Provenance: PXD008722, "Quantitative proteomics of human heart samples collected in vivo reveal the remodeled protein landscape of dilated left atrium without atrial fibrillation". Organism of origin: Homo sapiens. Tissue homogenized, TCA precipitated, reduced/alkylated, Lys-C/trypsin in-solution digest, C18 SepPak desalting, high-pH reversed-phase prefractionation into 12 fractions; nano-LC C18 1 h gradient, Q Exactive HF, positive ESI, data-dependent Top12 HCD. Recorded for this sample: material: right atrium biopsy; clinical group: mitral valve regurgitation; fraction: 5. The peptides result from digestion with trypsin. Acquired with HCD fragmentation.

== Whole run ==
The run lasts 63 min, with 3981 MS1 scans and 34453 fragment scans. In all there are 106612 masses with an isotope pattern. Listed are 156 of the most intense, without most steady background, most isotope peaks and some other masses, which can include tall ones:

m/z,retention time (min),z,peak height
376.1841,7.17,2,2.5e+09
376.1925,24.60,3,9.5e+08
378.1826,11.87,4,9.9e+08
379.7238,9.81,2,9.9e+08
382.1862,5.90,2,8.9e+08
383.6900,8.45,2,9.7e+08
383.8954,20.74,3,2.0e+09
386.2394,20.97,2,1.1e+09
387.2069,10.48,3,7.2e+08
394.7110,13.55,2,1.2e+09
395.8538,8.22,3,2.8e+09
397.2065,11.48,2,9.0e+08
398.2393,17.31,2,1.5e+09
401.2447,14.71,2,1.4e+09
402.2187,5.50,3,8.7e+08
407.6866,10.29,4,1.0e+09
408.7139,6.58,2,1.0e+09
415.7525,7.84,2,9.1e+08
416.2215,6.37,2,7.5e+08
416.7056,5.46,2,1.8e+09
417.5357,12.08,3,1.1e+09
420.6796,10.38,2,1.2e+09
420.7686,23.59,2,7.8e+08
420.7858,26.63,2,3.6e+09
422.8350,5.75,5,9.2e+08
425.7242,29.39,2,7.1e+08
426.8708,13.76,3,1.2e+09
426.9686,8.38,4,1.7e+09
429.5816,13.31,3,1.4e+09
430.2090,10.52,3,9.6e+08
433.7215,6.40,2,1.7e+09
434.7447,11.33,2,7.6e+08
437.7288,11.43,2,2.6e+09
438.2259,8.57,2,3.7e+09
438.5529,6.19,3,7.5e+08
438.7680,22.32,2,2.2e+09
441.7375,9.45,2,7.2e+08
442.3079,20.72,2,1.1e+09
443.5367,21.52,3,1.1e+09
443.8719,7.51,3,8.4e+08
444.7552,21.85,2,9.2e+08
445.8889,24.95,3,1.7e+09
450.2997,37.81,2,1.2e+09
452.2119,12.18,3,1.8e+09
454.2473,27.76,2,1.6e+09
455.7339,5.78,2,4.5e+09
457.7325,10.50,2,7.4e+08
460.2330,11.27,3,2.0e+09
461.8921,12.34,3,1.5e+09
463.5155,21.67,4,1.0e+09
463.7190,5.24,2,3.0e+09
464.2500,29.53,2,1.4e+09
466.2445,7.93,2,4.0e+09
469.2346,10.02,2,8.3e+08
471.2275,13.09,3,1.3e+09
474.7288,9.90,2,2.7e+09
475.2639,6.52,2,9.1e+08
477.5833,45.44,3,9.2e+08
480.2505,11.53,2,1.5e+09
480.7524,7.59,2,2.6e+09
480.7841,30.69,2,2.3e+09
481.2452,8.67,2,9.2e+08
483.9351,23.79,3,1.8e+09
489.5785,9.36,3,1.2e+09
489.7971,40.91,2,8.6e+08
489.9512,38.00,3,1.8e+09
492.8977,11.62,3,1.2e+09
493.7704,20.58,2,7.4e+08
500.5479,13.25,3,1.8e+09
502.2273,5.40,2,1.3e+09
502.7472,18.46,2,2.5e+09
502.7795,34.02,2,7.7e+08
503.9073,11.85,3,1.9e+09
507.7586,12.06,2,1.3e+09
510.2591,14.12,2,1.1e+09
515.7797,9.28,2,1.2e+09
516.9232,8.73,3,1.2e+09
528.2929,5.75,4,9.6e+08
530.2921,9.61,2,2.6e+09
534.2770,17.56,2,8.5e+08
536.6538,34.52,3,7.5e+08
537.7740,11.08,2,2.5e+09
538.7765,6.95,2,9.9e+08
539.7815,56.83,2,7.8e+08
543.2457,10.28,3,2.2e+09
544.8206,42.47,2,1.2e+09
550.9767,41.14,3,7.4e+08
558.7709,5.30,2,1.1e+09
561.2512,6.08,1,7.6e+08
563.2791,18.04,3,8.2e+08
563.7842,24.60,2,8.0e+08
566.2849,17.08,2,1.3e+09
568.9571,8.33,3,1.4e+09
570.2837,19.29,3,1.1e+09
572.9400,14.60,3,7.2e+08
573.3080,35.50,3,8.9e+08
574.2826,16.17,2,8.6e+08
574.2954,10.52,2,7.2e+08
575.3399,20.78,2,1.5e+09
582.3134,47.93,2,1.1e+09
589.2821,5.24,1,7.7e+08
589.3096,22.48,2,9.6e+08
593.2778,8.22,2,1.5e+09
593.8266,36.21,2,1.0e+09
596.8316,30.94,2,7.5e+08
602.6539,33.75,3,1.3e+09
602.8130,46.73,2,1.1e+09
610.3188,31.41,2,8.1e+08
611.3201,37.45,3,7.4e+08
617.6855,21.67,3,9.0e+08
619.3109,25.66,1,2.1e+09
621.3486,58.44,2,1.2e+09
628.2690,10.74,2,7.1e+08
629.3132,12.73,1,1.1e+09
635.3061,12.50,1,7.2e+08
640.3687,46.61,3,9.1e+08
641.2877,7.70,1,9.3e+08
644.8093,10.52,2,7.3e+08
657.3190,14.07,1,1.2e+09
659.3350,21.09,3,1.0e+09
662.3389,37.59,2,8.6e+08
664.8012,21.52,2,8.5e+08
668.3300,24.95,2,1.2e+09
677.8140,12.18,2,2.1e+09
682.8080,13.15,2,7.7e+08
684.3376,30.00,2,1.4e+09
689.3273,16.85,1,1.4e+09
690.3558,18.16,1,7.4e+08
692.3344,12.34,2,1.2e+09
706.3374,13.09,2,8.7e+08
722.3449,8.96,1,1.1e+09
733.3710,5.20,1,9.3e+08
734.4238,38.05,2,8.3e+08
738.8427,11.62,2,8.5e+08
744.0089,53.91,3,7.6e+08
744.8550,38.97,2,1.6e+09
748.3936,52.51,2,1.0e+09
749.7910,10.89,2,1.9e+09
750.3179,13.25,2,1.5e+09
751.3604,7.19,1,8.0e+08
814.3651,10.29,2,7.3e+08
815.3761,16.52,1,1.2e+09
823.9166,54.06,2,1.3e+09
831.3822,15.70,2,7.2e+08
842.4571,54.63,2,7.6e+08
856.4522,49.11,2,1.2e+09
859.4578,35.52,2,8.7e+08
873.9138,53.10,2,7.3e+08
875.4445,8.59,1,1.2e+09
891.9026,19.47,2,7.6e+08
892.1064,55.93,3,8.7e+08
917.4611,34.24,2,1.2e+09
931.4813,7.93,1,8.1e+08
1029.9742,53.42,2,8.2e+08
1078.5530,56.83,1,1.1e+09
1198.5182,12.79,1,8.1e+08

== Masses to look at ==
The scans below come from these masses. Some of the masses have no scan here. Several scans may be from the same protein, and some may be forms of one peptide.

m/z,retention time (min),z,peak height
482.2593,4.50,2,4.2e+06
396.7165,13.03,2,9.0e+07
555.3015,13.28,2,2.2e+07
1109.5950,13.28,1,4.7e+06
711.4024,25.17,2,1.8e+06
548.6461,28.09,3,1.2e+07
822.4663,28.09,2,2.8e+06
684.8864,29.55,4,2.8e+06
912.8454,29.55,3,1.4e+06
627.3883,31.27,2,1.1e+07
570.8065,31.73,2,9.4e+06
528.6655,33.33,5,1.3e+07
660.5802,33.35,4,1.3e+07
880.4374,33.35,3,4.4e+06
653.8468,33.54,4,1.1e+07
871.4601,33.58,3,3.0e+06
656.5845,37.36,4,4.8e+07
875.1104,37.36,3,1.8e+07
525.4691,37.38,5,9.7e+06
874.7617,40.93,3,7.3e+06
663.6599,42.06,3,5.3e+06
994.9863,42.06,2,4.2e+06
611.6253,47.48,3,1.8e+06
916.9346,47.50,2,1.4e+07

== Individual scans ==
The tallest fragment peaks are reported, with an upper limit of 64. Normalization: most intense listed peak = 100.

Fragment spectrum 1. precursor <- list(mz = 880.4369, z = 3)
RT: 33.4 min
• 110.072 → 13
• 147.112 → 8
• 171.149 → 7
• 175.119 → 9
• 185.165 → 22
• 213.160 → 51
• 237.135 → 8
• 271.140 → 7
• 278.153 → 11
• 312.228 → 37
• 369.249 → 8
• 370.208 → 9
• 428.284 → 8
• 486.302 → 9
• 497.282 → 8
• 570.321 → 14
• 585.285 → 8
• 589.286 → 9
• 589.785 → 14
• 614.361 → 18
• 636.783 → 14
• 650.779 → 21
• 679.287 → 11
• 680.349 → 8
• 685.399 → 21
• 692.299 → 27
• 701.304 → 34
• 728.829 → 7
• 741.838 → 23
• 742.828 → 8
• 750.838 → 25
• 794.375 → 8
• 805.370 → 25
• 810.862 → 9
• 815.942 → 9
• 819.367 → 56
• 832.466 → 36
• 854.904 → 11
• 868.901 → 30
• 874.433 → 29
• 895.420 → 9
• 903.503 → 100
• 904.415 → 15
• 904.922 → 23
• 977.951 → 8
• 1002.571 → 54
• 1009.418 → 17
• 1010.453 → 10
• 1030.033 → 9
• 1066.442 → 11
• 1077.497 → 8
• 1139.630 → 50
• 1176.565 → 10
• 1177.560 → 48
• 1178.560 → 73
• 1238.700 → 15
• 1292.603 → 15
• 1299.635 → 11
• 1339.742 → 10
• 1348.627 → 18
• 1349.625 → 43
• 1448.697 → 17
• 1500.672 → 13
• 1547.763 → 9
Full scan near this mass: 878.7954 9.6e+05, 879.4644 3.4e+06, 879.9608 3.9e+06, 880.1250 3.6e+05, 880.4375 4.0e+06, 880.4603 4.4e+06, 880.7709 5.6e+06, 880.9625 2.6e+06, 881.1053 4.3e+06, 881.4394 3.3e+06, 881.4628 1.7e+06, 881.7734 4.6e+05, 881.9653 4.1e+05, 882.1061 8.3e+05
Peak labels:
y1 +R	175.119
y4 +PIT	486.302
y6 +GA	614.361
y7 +A	685.399
y8 +F	832.466
y9 +A	903.503
y10 +V	1002.571
y11 +H	1139.630
y11 2+	570.321
y12 +V	1238.700
y13 +T	1339.742
y16 2+ +GPH	815.942
y20 2+	1030.033
b8	1009.418
b9 +G	1066.442
b11 2+ +PH	650.779
b12 2+ +T	701.304
b13 +V	1500.672
b13 2+	750.838
b14 2+ +H	819.367
b15 2+ +V	868.901
b16 2+ +A	904.415
b17 2+ +F	977.951
b20 2+ +AGA	1077.497
b12-H2O 2+	692.299
b13-H2O 2+	741.838
b16-H2O 2+	895.420
parent-H2O 3+	874.433
int. VH	237.135
imm. H	110.072
b16 2+ M+1	904.922
Putative peptide: C[+57.0215]TYRPAMEGPHTVHVAFAGAPITR
Estimated confidence: high
Protein: Filamin-C (FLNC, Q14315)

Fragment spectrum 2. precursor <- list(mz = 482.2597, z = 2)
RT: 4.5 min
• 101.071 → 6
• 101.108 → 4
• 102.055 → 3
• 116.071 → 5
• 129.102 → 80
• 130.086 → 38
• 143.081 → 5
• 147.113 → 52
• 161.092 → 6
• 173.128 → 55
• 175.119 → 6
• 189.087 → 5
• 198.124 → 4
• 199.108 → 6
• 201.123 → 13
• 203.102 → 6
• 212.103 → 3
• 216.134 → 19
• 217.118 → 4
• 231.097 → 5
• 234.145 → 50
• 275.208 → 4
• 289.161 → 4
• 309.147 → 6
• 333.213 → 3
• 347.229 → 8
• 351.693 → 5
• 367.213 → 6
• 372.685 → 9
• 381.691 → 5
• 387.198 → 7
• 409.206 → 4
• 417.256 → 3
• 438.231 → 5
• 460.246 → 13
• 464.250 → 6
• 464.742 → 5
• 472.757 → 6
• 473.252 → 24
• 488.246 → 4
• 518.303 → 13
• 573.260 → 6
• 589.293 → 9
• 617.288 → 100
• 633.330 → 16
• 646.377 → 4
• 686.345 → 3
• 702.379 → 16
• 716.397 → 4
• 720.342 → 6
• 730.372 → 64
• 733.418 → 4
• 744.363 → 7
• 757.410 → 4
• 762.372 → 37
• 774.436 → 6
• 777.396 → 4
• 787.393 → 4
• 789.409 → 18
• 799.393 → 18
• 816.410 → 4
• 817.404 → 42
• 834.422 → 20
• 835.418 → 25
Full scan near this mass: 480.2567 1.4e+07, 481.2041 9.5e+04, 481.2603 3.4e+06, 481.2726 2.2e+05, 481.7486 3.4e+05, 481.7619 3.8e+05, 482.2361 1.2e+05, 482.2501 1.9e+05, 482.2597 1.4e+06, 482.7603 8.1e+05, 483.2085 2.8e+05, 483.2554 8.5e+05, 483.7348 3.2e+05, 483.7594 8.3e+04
Peak labels:
y1 +K	147.113
y2 +S	234.145
y3 +I	347.229
y5 2+ +TE	289.161
y6 +R	733.418
y6 2+	367.213
b2 +TE	231.097
b3 +R	387.198
b4 +T	488.246
b5 +E	617.288
b5 2+	309.147
b6 +I	730.372
b7 +S	817.404
b7 2+	409.206
y1-H2O	129.102
y1-NH3	130.086
y2-H2O	216.134
y2-NH3	217.118
y6-NH3	716.397
b7-H2O	799.393
a2	203.102
a5	589.293
a6	702.379
a7	789.409
parent-H2O 2+	473.252
int. IS-CO	173.128
int. IS	201.123
imm. K	101.108
imm. E	102.055
Putative peptide: TERTEISK
Estimated confidence: high
Protein: Filamin-C (FLNC, Q14315)
Further peaks fit a co-eluting peptide: KGSEVESVK [z=2] - y3 333.213, y7 777.396, b8 816.410, y8 834.422

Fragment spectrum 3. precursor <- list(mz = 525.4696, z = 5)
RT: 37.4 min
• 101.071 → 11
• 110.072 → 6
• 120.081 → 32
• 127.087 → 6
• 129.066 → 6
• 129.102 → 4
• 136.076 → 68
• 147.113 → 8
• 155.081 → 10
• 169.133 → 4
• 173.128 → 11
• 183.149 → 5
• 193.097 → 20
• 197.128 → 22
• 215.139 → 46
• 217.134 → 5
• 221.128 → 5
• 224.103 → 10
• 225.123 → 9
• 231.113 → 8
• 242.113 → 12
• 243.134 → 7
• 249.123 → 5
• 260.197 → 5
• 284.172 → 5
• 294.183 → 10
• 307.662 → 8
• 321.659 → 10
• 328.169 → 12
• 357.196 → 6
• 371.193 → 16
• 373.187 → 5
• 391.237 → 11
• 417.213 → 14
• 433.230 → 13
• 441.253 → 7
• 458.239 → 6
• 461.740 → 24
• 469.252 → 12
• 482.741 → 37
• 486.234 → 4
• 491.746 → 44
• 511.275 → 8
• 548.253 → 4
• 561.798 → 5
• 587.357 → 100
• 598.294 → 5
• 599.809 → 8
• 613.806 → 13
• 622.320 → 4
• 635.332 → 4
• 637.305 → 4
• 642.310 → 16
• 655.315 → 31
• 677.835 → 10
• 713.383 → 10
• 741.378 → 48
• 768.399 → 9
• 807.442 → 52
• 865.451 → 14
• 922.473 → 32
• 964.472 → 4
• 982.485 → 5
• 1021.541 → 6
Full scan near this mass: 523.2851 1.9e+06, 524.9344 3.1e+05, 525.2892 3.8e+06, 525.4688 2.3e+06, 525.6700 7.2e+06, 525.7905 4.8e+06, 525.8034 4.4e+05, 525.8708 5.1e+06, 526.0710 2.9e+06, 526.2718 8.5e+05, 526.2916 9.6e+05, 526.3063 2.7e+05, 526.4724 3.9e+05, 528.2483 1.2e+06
Peak labels:
y1 +K	147.113
y2 +H	284.172
y5 +GGA	469.252
y6 +E	598.294
y7 +G	655.315
y8 +L	768.399
y9 +P	865.451
y9 2+	433.230
y10 +G	922.473
y10 2+	461.740
y11 +V	1021.541
y11 2+	511.275
y12 2+ +T	561.798
y13 2+ +F	635.332
b5	642.310
b5 2+	321.659
b6 +V	741.378
b6 2+	371.193
b9 +PGS	982.485
b9 2+	491.746
b9 3+	328.169
b11 2+ +PF	613.806
b12 2+ +Q	677.835
y1-H2O	129.102
y7-H2O	637.305
b9-H2O	964.472
b9-H2O 2+	482.741
a6	713.383
int. PG-CO	127.087
int. GA	129.066
int. PG	155.081
int. VP-CO	169.133
int. VP	197.128
int. FT-CO	221.128
int. PGS-H2O	224.103
int. FT-H2O	231.113
int. PGS	242.113
int. FT	249.123
int. PFQ	373.187
int. PGSPF	486.234
imm. Q	101.071
imm. H	110.072
imm. F	120.081
imm. Y	136.076
Putative peptide: YRGQHVPGSPFQFTVGPLGEGGAHK
Estimated confidence: high
Protein: Filamin-C (FLNC, Q14315)

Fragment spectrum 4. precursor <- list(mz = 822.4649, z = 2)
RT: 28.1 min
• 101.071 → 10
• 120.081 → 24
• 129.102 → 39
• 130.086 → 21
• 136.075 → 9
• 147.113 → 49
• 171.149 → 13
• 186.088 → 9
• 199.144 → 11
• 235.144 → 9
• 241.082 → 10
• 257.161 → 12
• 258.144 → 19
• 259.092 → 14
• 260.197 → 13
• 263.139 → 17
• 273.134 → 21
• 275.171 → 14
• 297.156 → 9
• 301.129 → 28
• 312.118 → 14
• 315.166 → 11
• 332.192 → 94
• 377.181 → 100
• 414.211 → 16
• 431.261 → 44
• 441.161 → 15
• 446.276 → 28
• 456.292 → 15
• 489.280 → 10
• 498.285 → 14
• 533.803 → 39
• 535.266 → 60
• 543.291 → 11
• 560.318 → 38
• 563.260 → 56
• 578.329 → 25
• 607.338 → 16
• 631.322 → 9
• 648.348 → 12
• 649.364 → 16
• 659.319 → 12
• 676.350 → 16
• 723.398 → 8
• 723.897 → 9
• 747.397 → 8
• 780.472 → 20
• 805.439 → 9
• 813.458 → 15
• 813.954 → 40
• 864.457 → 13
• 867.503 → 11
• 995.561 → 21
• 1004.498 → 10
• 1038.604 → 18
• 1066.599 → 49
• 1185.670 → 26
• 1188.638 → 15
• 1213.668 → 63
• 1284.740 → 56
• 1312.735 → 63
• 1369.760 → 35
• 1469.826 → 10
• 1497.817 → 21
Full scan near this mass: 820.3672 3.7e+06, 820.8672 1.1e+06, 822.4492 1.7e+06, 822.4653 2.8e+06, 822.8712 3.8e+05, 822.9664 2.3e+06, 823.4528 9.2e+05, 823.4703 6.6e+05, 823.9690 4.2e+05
Peak labels:
y1 +K	147.113
y2 +Q	275.171
y3 +G	332.192
y4 +V	431.261
y5 +F	578.329
y6 +A	649.364
y8 +SQ	864.457
y12	1188.638
y14 2+ +TR	723.398
b2 +VV	199.144
b4 +TR	456.292
b8	780.472
b9 +S	867.503
b10 +Q	995.561
b10 2+	498.285
b11 +A	1066.599
b11 2+	533.803
b12 +F	1213.668
b12 2+	607.338
b13 +V	1312.735
b14 +G	1369.760
b15 +Q	1497.817
y1-H2O	129.102
y1-NH3	130.086
y2-H2O	257.161
y2-NH3	258.144
y3-NH3	315.166
a2	171.149
a11	1038.604
a12	1185.670
a13	1284.740
a15	1469.826
parent-H2O 2+	813.458
parent-NH3 2+	813.954
int. GQ	186.088
imm. Q	101.071
imm. F	120.081
y14 2+ M+1	723.897
Putative peptide: VVTRGPGLSQAFVGQK
Estimated confidence: high
Protein: Filamin-C (FLNC, Q14315)

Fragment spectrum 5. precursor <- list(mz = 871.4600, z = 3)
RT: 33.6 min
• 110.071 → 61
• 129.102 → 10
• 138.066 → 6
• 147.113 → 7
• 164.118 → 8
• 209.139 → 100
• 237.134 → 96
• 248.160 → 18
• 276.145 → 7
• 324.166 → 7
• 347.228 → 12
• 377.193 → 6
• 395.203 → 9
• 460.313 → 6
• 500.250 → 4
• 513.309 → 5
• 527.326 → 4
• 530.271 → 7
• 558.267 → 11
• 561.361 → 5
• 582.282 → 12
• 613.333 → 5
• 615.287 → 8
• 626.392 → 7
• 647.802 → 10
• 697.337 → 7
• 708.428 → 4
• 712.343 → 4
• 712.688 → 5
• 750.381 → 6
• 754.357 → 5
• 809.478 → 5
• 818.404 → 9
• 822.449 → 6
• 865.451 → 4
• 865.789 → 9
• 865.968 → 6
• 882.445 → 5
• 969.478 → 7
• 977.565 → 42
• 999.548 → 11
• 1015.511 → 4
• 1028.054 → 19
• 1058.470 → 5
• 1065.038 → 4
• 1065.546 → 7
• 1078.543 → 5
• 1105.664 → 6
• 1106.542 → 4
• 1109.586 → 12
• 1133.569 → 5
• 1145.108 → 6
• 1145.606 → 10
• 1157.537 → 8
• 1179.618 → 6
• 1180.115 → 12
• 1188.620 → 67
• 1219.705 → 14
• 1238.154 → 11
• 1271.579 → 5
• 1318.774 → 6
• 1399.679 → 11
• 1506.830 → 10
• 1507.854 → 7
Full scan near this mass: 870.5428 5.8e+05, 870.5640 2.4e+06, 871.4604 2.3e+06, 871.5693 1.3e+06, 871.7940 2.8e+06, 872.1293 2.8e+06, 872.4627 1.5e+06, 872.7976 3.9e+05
Peak labels:
y1 +K	147.113
y2 +T	248.160
y3 +V	347.228
y4 +I	460.313
y5 +T	561.361
y6 +F	708.428
y7 +T	809.478
y9 +PA	977.565
y10 +K	1105.664
y11 +N	1219.705
y12 +V	1318.774
y14 +GM	1506.830
y15 2+ +H	822.449
y16 2+ +S	865.968
y19 2+ +PGL	999.548
y20 2+ +G	1028.054
y21 2+ +Y	1109.586
y22 2+ +A	1145.108
y23 2+ +S	1188.620
y24 2+ +V	1238.154
b2 +HV	237.134
b3 +S	324.166
b4 +A	395.203
b5 +Y	558.267
b6 +G	615.287
b7 +P	712.343
b9 +GL	882.445
b10 +S	969.478
b11 +H	1106.542
b12 2+ +G	582.282
b13 2+ +M	647.802
b14 2+ +V	697.337
b15 2+ +N	754.357
b16 2+ +K	818.404
b22 2+	1133.569
y1-H2O	129.102
y23-H2O 2+	1179.618
y23-NH3 2+	1180.115
b4-H2O	377.193
a2	209.139
a5	530.271
a11	1078.543
parent-H2O 3+	865.451
parent-NH3 3+	865.789
imm. H	110.071
y22 2+ M+1	1145.606
Putative peptide: HVSAYGPGLSHGMVNKPATFTIVTK
Estimated confidence: high
Protein: Filamin-C (FLNC, Q14315)

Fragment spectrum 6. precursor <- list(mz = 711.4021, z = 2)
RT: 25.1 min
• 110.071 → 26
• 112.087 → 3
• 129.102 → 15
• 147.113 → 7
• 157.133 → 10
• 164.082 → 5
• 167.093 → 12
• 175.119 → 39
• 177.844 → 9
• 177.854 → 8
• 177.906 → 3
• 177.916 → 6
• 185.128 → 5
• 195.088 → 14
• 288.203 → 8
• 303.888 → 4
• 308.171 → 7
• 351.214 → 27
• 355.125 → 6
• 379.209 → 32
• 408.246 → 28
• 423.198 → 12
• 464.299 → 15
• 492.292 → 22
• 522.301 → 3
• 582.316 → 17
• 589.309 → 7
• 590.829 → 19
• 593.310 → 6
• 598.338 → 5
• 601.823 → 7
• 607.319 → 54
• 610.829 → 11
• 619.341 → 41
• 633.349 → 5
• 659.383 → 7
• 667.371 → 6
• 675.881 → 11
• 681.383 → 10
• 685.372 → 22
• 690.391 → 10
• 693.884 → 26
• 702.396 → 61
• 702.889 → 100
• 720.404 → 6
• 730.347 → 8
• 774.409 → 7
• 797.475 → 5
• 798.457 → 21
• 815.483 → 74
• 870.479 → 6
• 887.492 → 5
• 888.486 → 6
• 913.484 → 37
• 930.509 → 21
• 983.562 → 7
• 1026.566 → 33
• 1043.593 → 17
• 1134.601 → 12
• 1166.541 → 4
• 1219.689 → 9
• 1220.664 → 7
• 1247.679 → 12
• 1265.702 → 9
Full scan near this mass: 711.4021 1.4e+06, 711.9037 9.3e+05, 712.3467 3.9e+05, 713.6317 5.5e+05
Peak labels:
y1 +R	175.119
y2 +L	288.203
y6	702.396
y7 +L	815.483
y7 2+	408.246
y8 +D	930.509
y9 +L	1043.593
y9 2+	522.301
y10 2+ +H	590.829
y11 2+ +G	619.341
y12 2+ +L	675.881
b2 +AL	185.128
b4 +GH	379.209
b5 +L	492.292
b6 +D	607.319
b7 +L	720.404
b11	1134.601
b12 +L	1247.679
y5-NH3	598.338
y6-NH3	685.372
y7-H2O	797.475
y7-NH3	798.457
y8-NH3	913.484
y9-NH3	1026.566
y10-NH3 2+	582.316
y11-NH3 2+	610.829
y12-NH3 2+	667.371
b6-H2O	589.309
a2	157.133
a4	351.214
a5	464.299
a12	1219.689
parent-NH3 2+	702.889
int. GH-CO	167.093
int. GH	195.088
int. LGH	308.171
int. GHLD	423.198
imm. H	110.071
imm. R-NH3	112.087
Putative peptide: ALGHLDLSGNRLR
Estimated confidence: high
Protein: Leucine-rich alpha-2-glycoprotein (LRG1, P02750)

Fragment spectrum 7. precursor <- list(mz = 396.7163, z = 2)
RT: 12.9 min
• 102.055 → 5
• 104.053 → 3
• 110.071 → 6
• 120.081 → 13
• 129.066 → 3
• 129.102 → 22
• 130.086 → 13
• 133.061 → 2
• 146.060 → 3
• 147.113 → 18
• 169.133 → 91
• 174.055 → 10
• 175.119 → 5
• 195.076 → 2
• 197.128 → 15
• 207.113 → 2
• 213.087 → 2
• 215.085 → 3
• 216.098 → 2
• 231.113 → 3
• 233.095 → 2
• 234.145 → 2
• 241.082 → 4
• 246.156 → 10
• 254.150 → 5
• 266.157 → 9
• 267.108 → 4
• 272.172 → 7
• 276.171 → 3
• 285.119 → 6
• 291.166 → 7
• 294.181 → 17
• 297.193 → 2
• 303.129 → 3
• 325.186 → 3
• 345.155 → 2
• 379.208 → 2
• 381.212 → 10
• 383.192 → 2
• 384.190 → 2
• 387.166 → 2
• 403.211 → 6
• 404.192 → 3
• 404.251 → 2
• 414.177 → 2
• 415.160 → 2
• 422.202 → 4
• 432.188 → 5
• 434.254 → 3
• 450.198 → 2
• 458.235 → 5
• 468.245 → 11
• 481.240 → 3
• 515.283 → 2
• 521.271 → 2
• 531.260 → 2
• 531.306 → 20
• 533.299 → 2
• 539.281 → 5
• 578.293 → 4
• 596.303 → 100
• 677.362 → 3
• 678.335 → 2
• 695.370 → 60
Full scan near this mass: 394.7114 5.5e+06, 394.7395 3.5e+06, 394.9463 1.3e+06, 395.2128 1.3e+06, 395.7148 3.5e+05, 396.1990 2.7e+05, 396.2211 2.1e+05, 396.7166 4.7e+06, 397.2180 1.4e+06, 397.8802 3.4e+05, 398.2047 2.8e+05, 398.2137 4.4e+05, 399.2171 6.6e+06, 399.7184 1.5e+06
Peak labels:
y1 +K	147.113
y2 +F	294.181
y3 +S	381.212
y4 +S	468.245
y5 +A	539.281
y6 +G	596.303
y7 +V	695.370
b2 +PV	197.128
b3 +G	254.150
b4 +A	325.186
y1-H2O	129.102
y1-NH3	130.086
y2-H2O	276.171
y5-H2O	521.271
y6-H2O	578.293
y7-H2O	677.362
b6-H2O	481.240
a2	169.133
a4	297.193
int. GA	129.066
int. GAS	216.098
int. GASS	303.129
imm. F	120.081
Putative peptide: PVGASSFK
Estimated confidence: low
Lower-ranked matches: VPGASSFK [very low]
The order of two neighbouring residues is in doubt.

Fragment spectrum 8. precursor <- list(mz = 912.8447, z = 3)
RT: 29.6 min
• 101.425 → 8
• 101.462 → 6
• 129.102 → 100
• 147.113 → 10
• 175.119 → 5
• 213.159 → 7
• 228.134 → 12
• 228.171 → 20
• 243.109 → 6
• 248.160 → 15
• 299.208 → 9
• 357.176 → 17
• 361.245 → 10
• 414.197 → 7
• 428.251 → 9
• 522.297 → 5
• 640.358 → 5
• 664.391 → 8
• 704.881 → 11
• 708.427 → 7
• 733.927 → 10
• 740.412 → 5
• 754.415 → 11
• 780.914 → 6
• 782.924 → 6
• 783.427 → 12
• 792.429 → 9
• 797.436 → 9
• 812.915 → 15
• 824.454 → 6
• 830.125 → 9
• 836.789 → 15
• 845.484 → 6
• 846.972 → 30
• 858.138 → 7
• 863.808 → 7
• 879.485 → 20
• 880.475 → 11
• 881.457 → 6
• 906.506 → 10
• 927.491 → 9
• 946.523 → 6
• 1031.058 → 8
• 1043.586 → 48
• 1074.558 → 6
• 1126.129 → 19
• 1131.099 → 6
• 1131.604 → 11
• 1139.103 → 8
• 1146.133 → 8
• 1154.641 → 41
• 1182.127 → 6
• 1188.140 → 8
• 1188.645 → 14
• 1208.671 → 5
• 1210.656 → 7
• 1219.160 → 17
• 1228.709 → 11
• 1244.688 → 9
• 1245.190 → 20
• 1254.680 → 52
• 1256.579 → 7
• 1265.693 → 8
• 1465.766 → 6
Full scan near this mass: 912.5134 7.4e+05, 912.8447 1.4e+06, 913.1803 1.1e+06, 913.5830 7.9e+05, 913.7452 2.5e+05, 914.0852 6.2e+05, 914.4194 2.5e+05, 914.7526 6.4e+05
Peak labels:
y1 +K	147.113
y2 +T	248.160
y3 +L	361.245
y6 +FTV	708.427
y7 +H	845.484
y9 +PT	1043.586
y9 2+	522.297
y11 +GK	1228.709
y12 2+ +V	664.391
y21 2+	1126.129
y22 2+ +G	1154.641
y23 2+ +E	1219.160
y24 2+ +A	1254.680
y24 3+	836.789
y25 3+ +K	879.485
b2 +VK	228.171
b3 +A	299.208
b4 +E	428.251
b13 2+	640.358
b14 2+ +E	704.881
b15 2+ +V	754.415
b16 2+ +G	782.924
b17 2+ +K	846.972
b23 2+	1188.140
b24 2+ +L	1244.688
y1-H2O	129.102
y22-NH3 2+	1146.133
y23-NH3 2+	1210.656
parent-H2O 3+	906.506
int. VL	213.159
int. LN	228.134
b16 2+ M+1	783.427
b23 2+ M+1	1188.645
b24 2+ M+1	1245.190
Putative peptide: VKAEGPGLNRTGVEVGKPTHFTVLTK selected as M+1
Estimated confidence: high
Protein: Filamin-C (FLNC, Q14315)

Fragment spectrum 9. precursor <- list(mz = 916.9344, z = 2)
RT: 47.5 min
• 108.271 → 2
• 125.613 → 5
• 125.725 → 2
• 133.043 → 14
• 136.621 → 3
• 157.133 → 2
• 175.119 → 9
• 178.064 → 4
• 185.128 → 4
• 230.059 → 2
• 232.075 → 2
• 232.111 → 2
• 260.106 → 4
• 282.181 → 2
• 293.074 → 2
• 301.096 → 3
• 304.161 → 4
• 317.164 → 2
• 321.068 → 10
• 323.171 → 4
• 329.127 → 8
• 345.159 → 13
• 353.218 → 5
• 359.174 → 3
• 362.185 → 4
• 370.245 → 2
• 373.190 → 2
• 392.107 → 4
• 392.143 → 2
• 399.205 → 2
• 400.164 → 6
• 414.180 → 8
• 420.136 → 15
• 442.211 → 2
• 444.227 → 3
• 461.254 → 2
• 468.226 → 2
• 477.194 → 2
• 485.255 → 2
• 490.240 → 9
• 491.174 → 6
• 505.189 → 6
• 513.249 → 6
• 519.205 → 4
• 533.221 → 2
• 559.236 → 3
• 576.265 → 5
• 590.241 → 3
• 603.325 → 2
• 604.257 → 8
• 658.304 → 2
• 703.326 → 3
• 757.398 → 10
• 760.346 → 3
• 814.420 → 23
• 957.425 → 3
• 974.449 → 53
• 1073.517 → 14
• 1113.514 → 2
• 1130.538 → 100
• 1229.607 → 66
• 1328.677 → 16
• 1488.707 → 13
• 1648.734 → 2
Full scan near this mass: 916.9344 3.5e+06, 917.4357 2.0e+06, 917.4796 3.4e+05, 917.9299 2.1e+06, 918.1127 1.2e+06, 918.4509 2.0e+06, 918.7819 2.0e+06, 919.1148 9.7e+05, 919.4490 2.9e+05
Peak labels:
y1 +R	175.119
y2 +E	304.161
y3 +W	490.240
y4 +L	603.325
y6 +PG	757.398
y7 +G	814.420
y8 +C[+57.0215]	974.449
y9 +V	1073.517
y10 +G	1130.538
y11 +V	1229.607
y12 +V	1328.677
y13 +C[+57.0215]	1488.707
y14 +C[+57.0215]	1648.734
b2 +LA	185.128
b3 +C[+57.0215]	345.159
b4 +C[+57.0215]	505.189
b5 +V	604.257
b6 +V	703.326
b7 +G	760.346
y8-NH3	957.425
y10-NH3	1113.514
a2	157.133
a3	317.164
a4	477.194
a5	576.265
int. AC[+57.0215]	232.075
int. C[+57.0215]V-CO	232.111
int. C[+57.0215]V	260.106
int. C[+57.0215]C[+57.0215]-CO	293.074
int. C[+57.0215]C[+57.0215]	321.068
int. C[+57.0215]VV	359.174
int. AC[+57.0215]C[+57.0215]	392.107
int. VC[+57.0215]GP	414.180
int. C[+57.0215]C[+57.0215]V	420.136
int. AC[+57.0215]C[+57.0215]V	491.174
int. C[+57.0215]C[+57.0215]VV	519.205
imm. C(cam)	133.043
Putative peptide: LAC[+57.0215]C[+57.0215]VVGVC[+57.0215]GPGLWER
Estimated confidence: high
Protein: Extracellular superoxide dismutase [Cu-Zn] (SOD3, P08294)

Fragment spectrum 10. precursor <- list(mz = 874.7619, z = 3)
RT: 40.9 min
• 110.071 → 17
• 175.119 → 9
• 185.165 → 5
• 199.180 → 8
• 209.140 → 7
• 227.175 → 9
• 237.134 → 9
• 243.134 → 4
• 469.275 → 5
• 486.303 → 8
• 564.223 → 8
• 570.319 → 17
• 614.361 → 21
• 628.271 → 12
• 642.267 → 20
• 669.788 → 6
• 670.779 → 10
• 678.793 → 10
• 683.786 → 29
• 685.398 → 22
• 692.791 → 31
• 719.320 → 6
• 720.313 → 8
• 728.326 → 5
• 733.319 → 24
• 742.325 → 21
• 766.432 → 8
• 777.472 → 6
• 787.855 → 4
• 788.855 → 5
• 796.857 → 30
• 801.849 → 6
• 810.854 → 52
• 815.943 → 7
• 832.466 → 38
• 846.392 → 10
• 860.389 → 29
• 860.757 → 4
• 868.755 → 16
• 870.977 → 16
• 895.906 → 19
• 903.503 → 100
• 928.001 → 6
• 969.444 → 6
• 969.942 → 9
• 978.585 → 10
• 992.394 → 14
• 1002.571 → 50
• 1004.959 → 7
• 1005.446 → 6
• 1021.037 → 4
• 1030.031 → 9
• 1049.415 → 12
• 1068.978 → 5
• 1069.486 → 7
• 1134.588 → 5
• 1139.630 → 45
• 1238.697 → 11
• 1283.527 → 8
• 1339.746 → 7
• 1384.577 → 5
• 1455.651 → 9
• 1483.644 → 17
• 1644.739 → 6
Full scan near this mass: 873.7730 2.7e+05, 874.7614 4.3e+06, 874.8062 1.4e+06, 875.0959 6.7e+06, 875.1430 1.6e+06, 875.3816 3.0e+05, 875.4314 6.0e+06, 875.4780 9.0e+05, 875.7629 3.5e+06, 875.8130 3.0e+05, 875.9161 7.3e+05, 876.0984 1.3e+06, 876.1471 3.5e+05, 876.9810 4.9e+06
Against scan 1, this peptide measures about 17.03 Da lighter. Recurring here: that scan's y9, y10, y11, y11 2+, y12, y13, y16 2+ and y20 2+. Shifted by that mass, divided by the ion's charge: that scan's b8 to 992.394, b9 to 1049.415, b11 2+ to 642.267, b12 2+ to 692.791, b13 to 1483.644.
Peak labels:
y1 +R	175.119
y4 +PIT	486.303
y6 +GA	614.361
y7 +A	685.398
y8 +F	832.466
y9 +A	903.503
y10 +V	1002.571
y11 +H	1139.630
y11 2+	570.319
y12 +V	1238.697
y13 +T	1339.746
y16 2+ +GPH	815.943
y20 2+	1030.031
b4	564.223
b8	992.394
b9 +G	1049.415
b11 +PH	1283.527
b11 2+	642.267
b12 +T	1384.577
b12 2+	692.791
b13 +V	1483.644
b13 2+	742.325
b14 2+ +H	810.854
b15 2+ +V	860.389
b16 2+ +A	895.906
b17 2+ +F	969.444
b18 2+ +A	1004.959
y4-NH3	469.275
b12-H2O 2+	683.786
b13-H2O 2+	733.319
b14-H2O 2+	801.849
a13	1455.651
parent-H2O 3+	868.755
int. VH-CO	209.140
int. VH	237.134
imm. H	110.071
b17 2+ M+1	969.942
Putative peptide: C[+39.9949]TYRPAMEGPHTVHVAFAGAPITR
Estimated confidence: medium
Protein: Filamin-C (FLNC, Q14315), if the peptide is right

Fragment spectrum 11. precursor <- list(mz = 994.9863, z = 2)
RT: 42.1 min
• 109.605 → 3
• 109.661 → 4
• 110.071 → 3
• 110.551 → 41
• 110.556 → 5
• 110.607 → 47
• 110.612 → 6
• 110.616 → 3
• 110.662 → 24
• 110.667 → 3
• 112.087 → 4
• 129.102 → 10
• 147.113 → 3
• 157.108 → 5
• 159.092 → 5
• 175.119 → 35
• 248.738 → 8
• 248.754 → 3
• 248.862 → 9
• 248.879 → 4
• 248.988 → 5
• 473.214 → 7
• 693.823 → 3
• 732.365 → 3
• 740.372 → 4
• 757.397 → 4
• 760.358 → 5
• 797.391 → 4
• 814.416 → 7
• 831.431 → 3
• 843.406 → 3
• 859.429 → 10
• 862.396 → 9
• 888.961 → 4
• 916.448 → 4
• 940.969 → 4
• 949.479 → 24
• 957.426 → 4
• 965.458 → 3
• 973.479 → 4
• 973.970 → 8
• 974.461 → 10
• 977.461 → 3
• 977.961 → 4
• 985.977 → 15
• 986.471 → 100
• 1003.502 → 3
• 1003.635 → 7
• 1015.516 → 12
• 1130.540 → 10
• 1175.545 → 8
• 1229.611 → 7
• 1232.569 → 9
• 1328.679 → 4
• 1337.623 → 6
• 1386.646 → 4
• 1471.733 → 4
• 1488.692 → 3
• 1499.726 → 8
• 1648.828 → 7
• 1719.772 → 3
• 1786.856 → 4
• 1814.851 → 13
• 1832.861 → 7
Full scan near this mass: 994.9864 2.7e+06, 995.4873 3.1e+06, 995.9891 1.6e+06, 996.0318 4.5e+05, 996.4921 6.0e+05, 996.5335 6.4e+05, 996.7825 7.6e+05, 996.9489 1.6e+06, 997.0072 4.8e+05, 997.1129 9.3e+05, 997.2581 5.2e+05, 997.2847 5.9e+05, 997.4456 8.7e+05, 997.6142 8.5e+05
Relative to scan 9, this peptide measures about 156.10 Da heavier. Recurring here: scan 9's y1, y6, y7, y10, y11 and y12. Moved by the same mass: that scan's b5 to 760.358 (b6 here), b6 to 859.429 (b7 here), b7 to 916.448 (b8 here).
Peak labels:
y1 +R	175.119
y6	757.397
y7 +G	814.416
y10 +GVC[+57.0215]	1130.540
y11 +V	1229.611
y12 +V	1328.679
y15 +AC[+57.0215]C[+57.0215]	1719.772
y16 +L	1832.861
b6	760.358
b7 +V	859.429
b8 +G	916.448
b9 +V	1015.516
b10 +C[+57.0215]	1175.545
b11 +G	1232.569
b13 +PG	1386.646
b13 2+	693.823
b14 +L	1499.726
b15 2+ +W	843.406
b16 +E	1814.851
y1-H2O	157.108
y3-NH3	473.214
y6-NH3	740.372
y7-NH3	797.391
y8-NH3	957.426
a6	732.365
a7	831.431
a14	1471.733
a16	1786.856
parent-H2O 2+	985.977
parent-NH3 2+	986.471
imm. R-NH3	112.087
imm. W	159.092
Putative peptide: RLAC[+57.0215]C[+57.0215]VVGVC[+57.0215]GPGLWER
Estimated confidence: high
Protein: Extracellular superoxide dismutase [Cu-Zn] (SOD3, P08294)

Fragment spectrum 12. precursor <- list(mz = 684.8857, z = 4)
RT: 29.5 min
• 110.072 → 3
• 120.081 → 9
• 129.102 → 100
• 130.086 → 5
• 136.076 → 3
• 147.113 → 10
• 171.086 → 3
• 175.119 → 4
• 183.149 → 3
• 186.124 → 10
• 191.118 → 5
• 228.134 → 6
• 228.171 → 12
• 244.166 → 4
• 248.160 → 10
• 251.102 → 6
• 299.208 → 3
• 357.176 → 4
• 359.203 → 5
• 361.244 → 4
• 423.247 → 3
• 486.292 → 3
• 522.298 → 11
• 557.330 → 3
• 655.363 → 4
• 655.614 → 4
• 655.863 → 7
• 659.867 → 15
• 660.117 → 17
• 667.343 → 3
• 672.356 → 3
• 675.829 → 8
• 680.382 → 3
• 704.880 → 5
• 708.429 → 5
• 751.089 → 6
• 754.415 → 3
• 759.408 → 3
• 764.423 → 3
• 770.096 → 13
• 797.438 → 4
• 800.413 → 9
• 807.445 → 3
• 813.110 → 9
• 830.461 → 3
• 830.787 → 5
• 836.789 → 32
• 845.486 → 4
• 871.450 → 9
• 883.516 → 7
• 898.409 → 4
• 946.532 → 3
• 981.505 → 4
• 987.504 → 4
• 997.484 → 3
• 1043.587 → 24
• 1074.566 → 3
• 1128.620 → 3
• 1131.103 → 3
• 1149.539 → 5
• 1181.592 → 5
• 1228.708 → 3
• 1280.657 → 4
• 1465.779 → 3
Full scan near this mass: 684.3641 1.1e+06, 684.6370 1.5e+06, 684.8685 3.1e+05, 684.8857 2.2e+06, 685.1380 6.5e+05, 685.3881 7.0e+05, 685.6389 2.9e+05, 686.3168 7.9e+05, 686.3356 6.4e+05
Peak labels:
y1 +K	147.113
y2 +T	248.160
y3 +L	361.244
y6 +FTV	708.429
y7 +H	845.486
y7 2+	423.247
y8 +T	946.532
y9 +P	1043.587
y9 2+	522.298
y11 +GK	1228.708
y21 3+	751.089
y22 3+ +G	770.096
y23 3+ +E	813.110
y24 3+ +A	836.789
y25 4+ +K	659.867
b2 +VK	228.171
b3 +A	299.208
b14 2+	704.880
b15 2+ +V	754.415
b22 3+	759.408
y1-H2O	129.102
y1-NH3	130.086
parent-NH3 4+	680.382
imm. H	110.072
imm. F	120.081
y25 4+ M+1	660.117
Putative peptide: VKAEGPGLNRTGVEVGKPTHFTVLTK selected as M+1
Estimated confidence: high
Protein: Filamin-C (FLNC, Q14315)

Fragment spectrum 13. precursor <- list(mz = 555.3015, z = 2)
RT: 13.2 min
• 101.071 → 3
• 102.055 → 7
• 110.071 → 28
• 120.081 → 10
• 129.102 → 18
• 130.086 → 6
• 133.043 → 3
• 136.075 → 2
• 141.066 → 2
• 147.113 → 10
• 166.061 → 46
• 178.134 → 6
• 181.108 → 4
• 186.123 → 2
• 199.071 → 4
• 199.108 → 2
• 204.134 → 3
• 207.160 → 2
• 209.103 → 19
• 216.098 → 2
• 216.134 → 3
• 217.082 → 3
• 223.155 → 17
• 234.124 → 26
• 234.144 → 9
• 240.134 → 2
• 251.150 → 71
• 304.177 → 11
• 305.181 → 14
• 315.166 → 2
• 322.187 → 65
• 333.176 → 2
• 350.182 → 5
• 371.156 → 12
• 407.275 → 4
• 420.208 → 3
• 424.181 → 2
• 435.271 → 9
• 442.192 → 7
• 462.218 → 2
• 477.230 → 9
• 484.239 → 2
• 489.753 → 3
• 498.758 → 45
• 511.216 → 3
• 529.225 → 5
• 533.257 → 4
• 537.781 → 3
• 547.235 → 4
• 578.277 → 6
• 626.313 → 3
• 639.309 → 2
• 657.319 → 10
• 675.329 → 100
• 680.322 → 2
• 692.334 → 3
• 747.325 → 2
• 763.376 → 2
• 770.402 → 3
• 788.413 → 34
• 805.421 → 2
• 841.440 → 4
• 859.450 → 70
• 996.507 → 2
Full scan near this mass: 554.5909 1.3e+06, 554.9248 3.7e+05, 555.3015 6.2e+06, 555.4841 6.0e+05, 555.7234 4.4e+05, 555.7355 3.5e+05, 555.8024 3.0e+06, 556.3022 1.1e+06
Peak labels:
y1 +K	147.113
y2 +S	234.144
y3 +A	305.181
y4 +D	420.208
y5 +G	477.230
y6 +T	578.277
y7 +P	675.329
y8 +L	788.413
y9 +A	859.450
y10 +H	996.507
y10 2+	498.758
b2 +IH	251.150
b3 +A	322.187
b4 +L	435.271
b8	805.421
y1-H2O	129.102
y1-NH3	130.086
y2-H2O	216.134
y7-H2O	657.319
y8-H2O	770.402
y9-H2O	841.440
y10-H2O 2+	489.753
b3-H2O	304.177
a2	223.155
a4	407.275
int. HA-CO	181.108
int. PT	199.108
int. HA	209.103
int. PTGD	371.156
int. PTGDA	442.192
int. PTGDAS	529.225
imm. H	110.071
Putative peptide: IHALPTGDASK
Estimated confidence: high
Protein: Filamin-C (FLNC, Q14315)

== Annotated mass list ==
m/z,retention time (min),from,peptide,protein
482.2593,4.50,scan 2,TERTEISK,FLNC
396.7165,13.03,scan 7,PVGASSFK (only a guess),-
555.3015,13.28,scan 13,IHALPTGDASK,FLNC
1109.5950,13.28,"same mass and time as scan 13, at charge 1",IHALPTGDASK,FLNC
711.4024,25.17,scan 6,ALGHLDLSGNRLR,LRG1
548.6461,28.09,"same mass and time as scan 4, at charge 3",VVTRGPGLSQAFVGQK,FLNC
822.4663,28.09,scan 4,VVTRGPGLSQAFVGQK,FLNC
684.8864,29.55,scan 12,VKAEGPGLNRTGVEVGKPTHFTVLTK selected as M+1,FLNC
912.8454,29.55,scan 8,VKAEGPGLNRTGVEVGKPTHFTVLTK selected as M+1,FLNC
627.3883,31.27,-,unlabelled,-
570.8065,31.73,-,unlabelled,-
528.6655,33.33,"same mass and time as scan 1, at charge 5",C[+57.0215]TYRPAMEGPHTVHVAFAGAPITR,FLNC
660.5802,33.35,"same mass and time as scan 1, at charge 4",C[+57.0215]TYRPAMEGPHTVHVAFAGAPITR,FLNC
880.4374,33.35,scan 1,C[+57.0215]TYRPAMEGPHTVHVAFAGAPITR,FLNC
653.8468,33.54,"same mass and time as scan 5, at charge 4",HVSAYGPGLSHGMVNKPATFTIVTK,FLNC
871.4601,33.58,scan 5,HVSAYGPGLSHGMVNKPATFTIVTK,FLNC
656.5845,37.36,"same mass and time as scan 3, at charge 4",YRGQHVPGSPFQFTVGPLGEGGAHK,FLNC
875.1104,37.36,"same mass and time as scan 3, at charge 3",YRGQHVPGSPFQFTVGPLGEGGAHK,FLNC
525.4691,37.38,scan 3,YRGQHVPGSPFQFTVGPLGEGGAHK,FLNC
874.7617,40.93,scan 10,C[+39.9949]TYRPAMEGPHTVHVAFAGAPITR (uncertain),"FLNC, if the peptide is right"
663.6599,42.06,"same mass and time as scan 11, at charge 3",RLAC[+57.0215]C[+57.0215]VVGVC[+57.0215]GPGLWER,SOD3
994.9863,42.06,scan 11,RLAC[+57.0215]C[+57.0215]VVGVC[+57.0215]GPGLWER,SOD3
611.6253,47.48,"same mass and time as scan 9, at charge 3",LAC[+57.0215]C[+57.0215]VVGVC[+57.0215]GPGLWER,SOD3
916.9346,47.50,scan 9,LAC[+57.0215]C[+57.0215]VVGVC[+57.0215]GPGLWER,SOD3

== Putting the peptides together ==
- Scans 1, 2, 3, 4, 5, 8, 12 and 13: 7 peptides of Filamin-C (FLNC, Q14315). These scans cover residues 438-461, 870-895, 1628-1638, 1861-1885, 2188-2195, 2292-2316 and 2638-2653 of its 2725 residues. Scan 10 may belong here too.
- Scans 9 and 11: 2 peptides of Extracellular superoxide dismutase [Cu-Zn] (SOD3, P08294). These scans cover residues 204-220 of its 240 residues.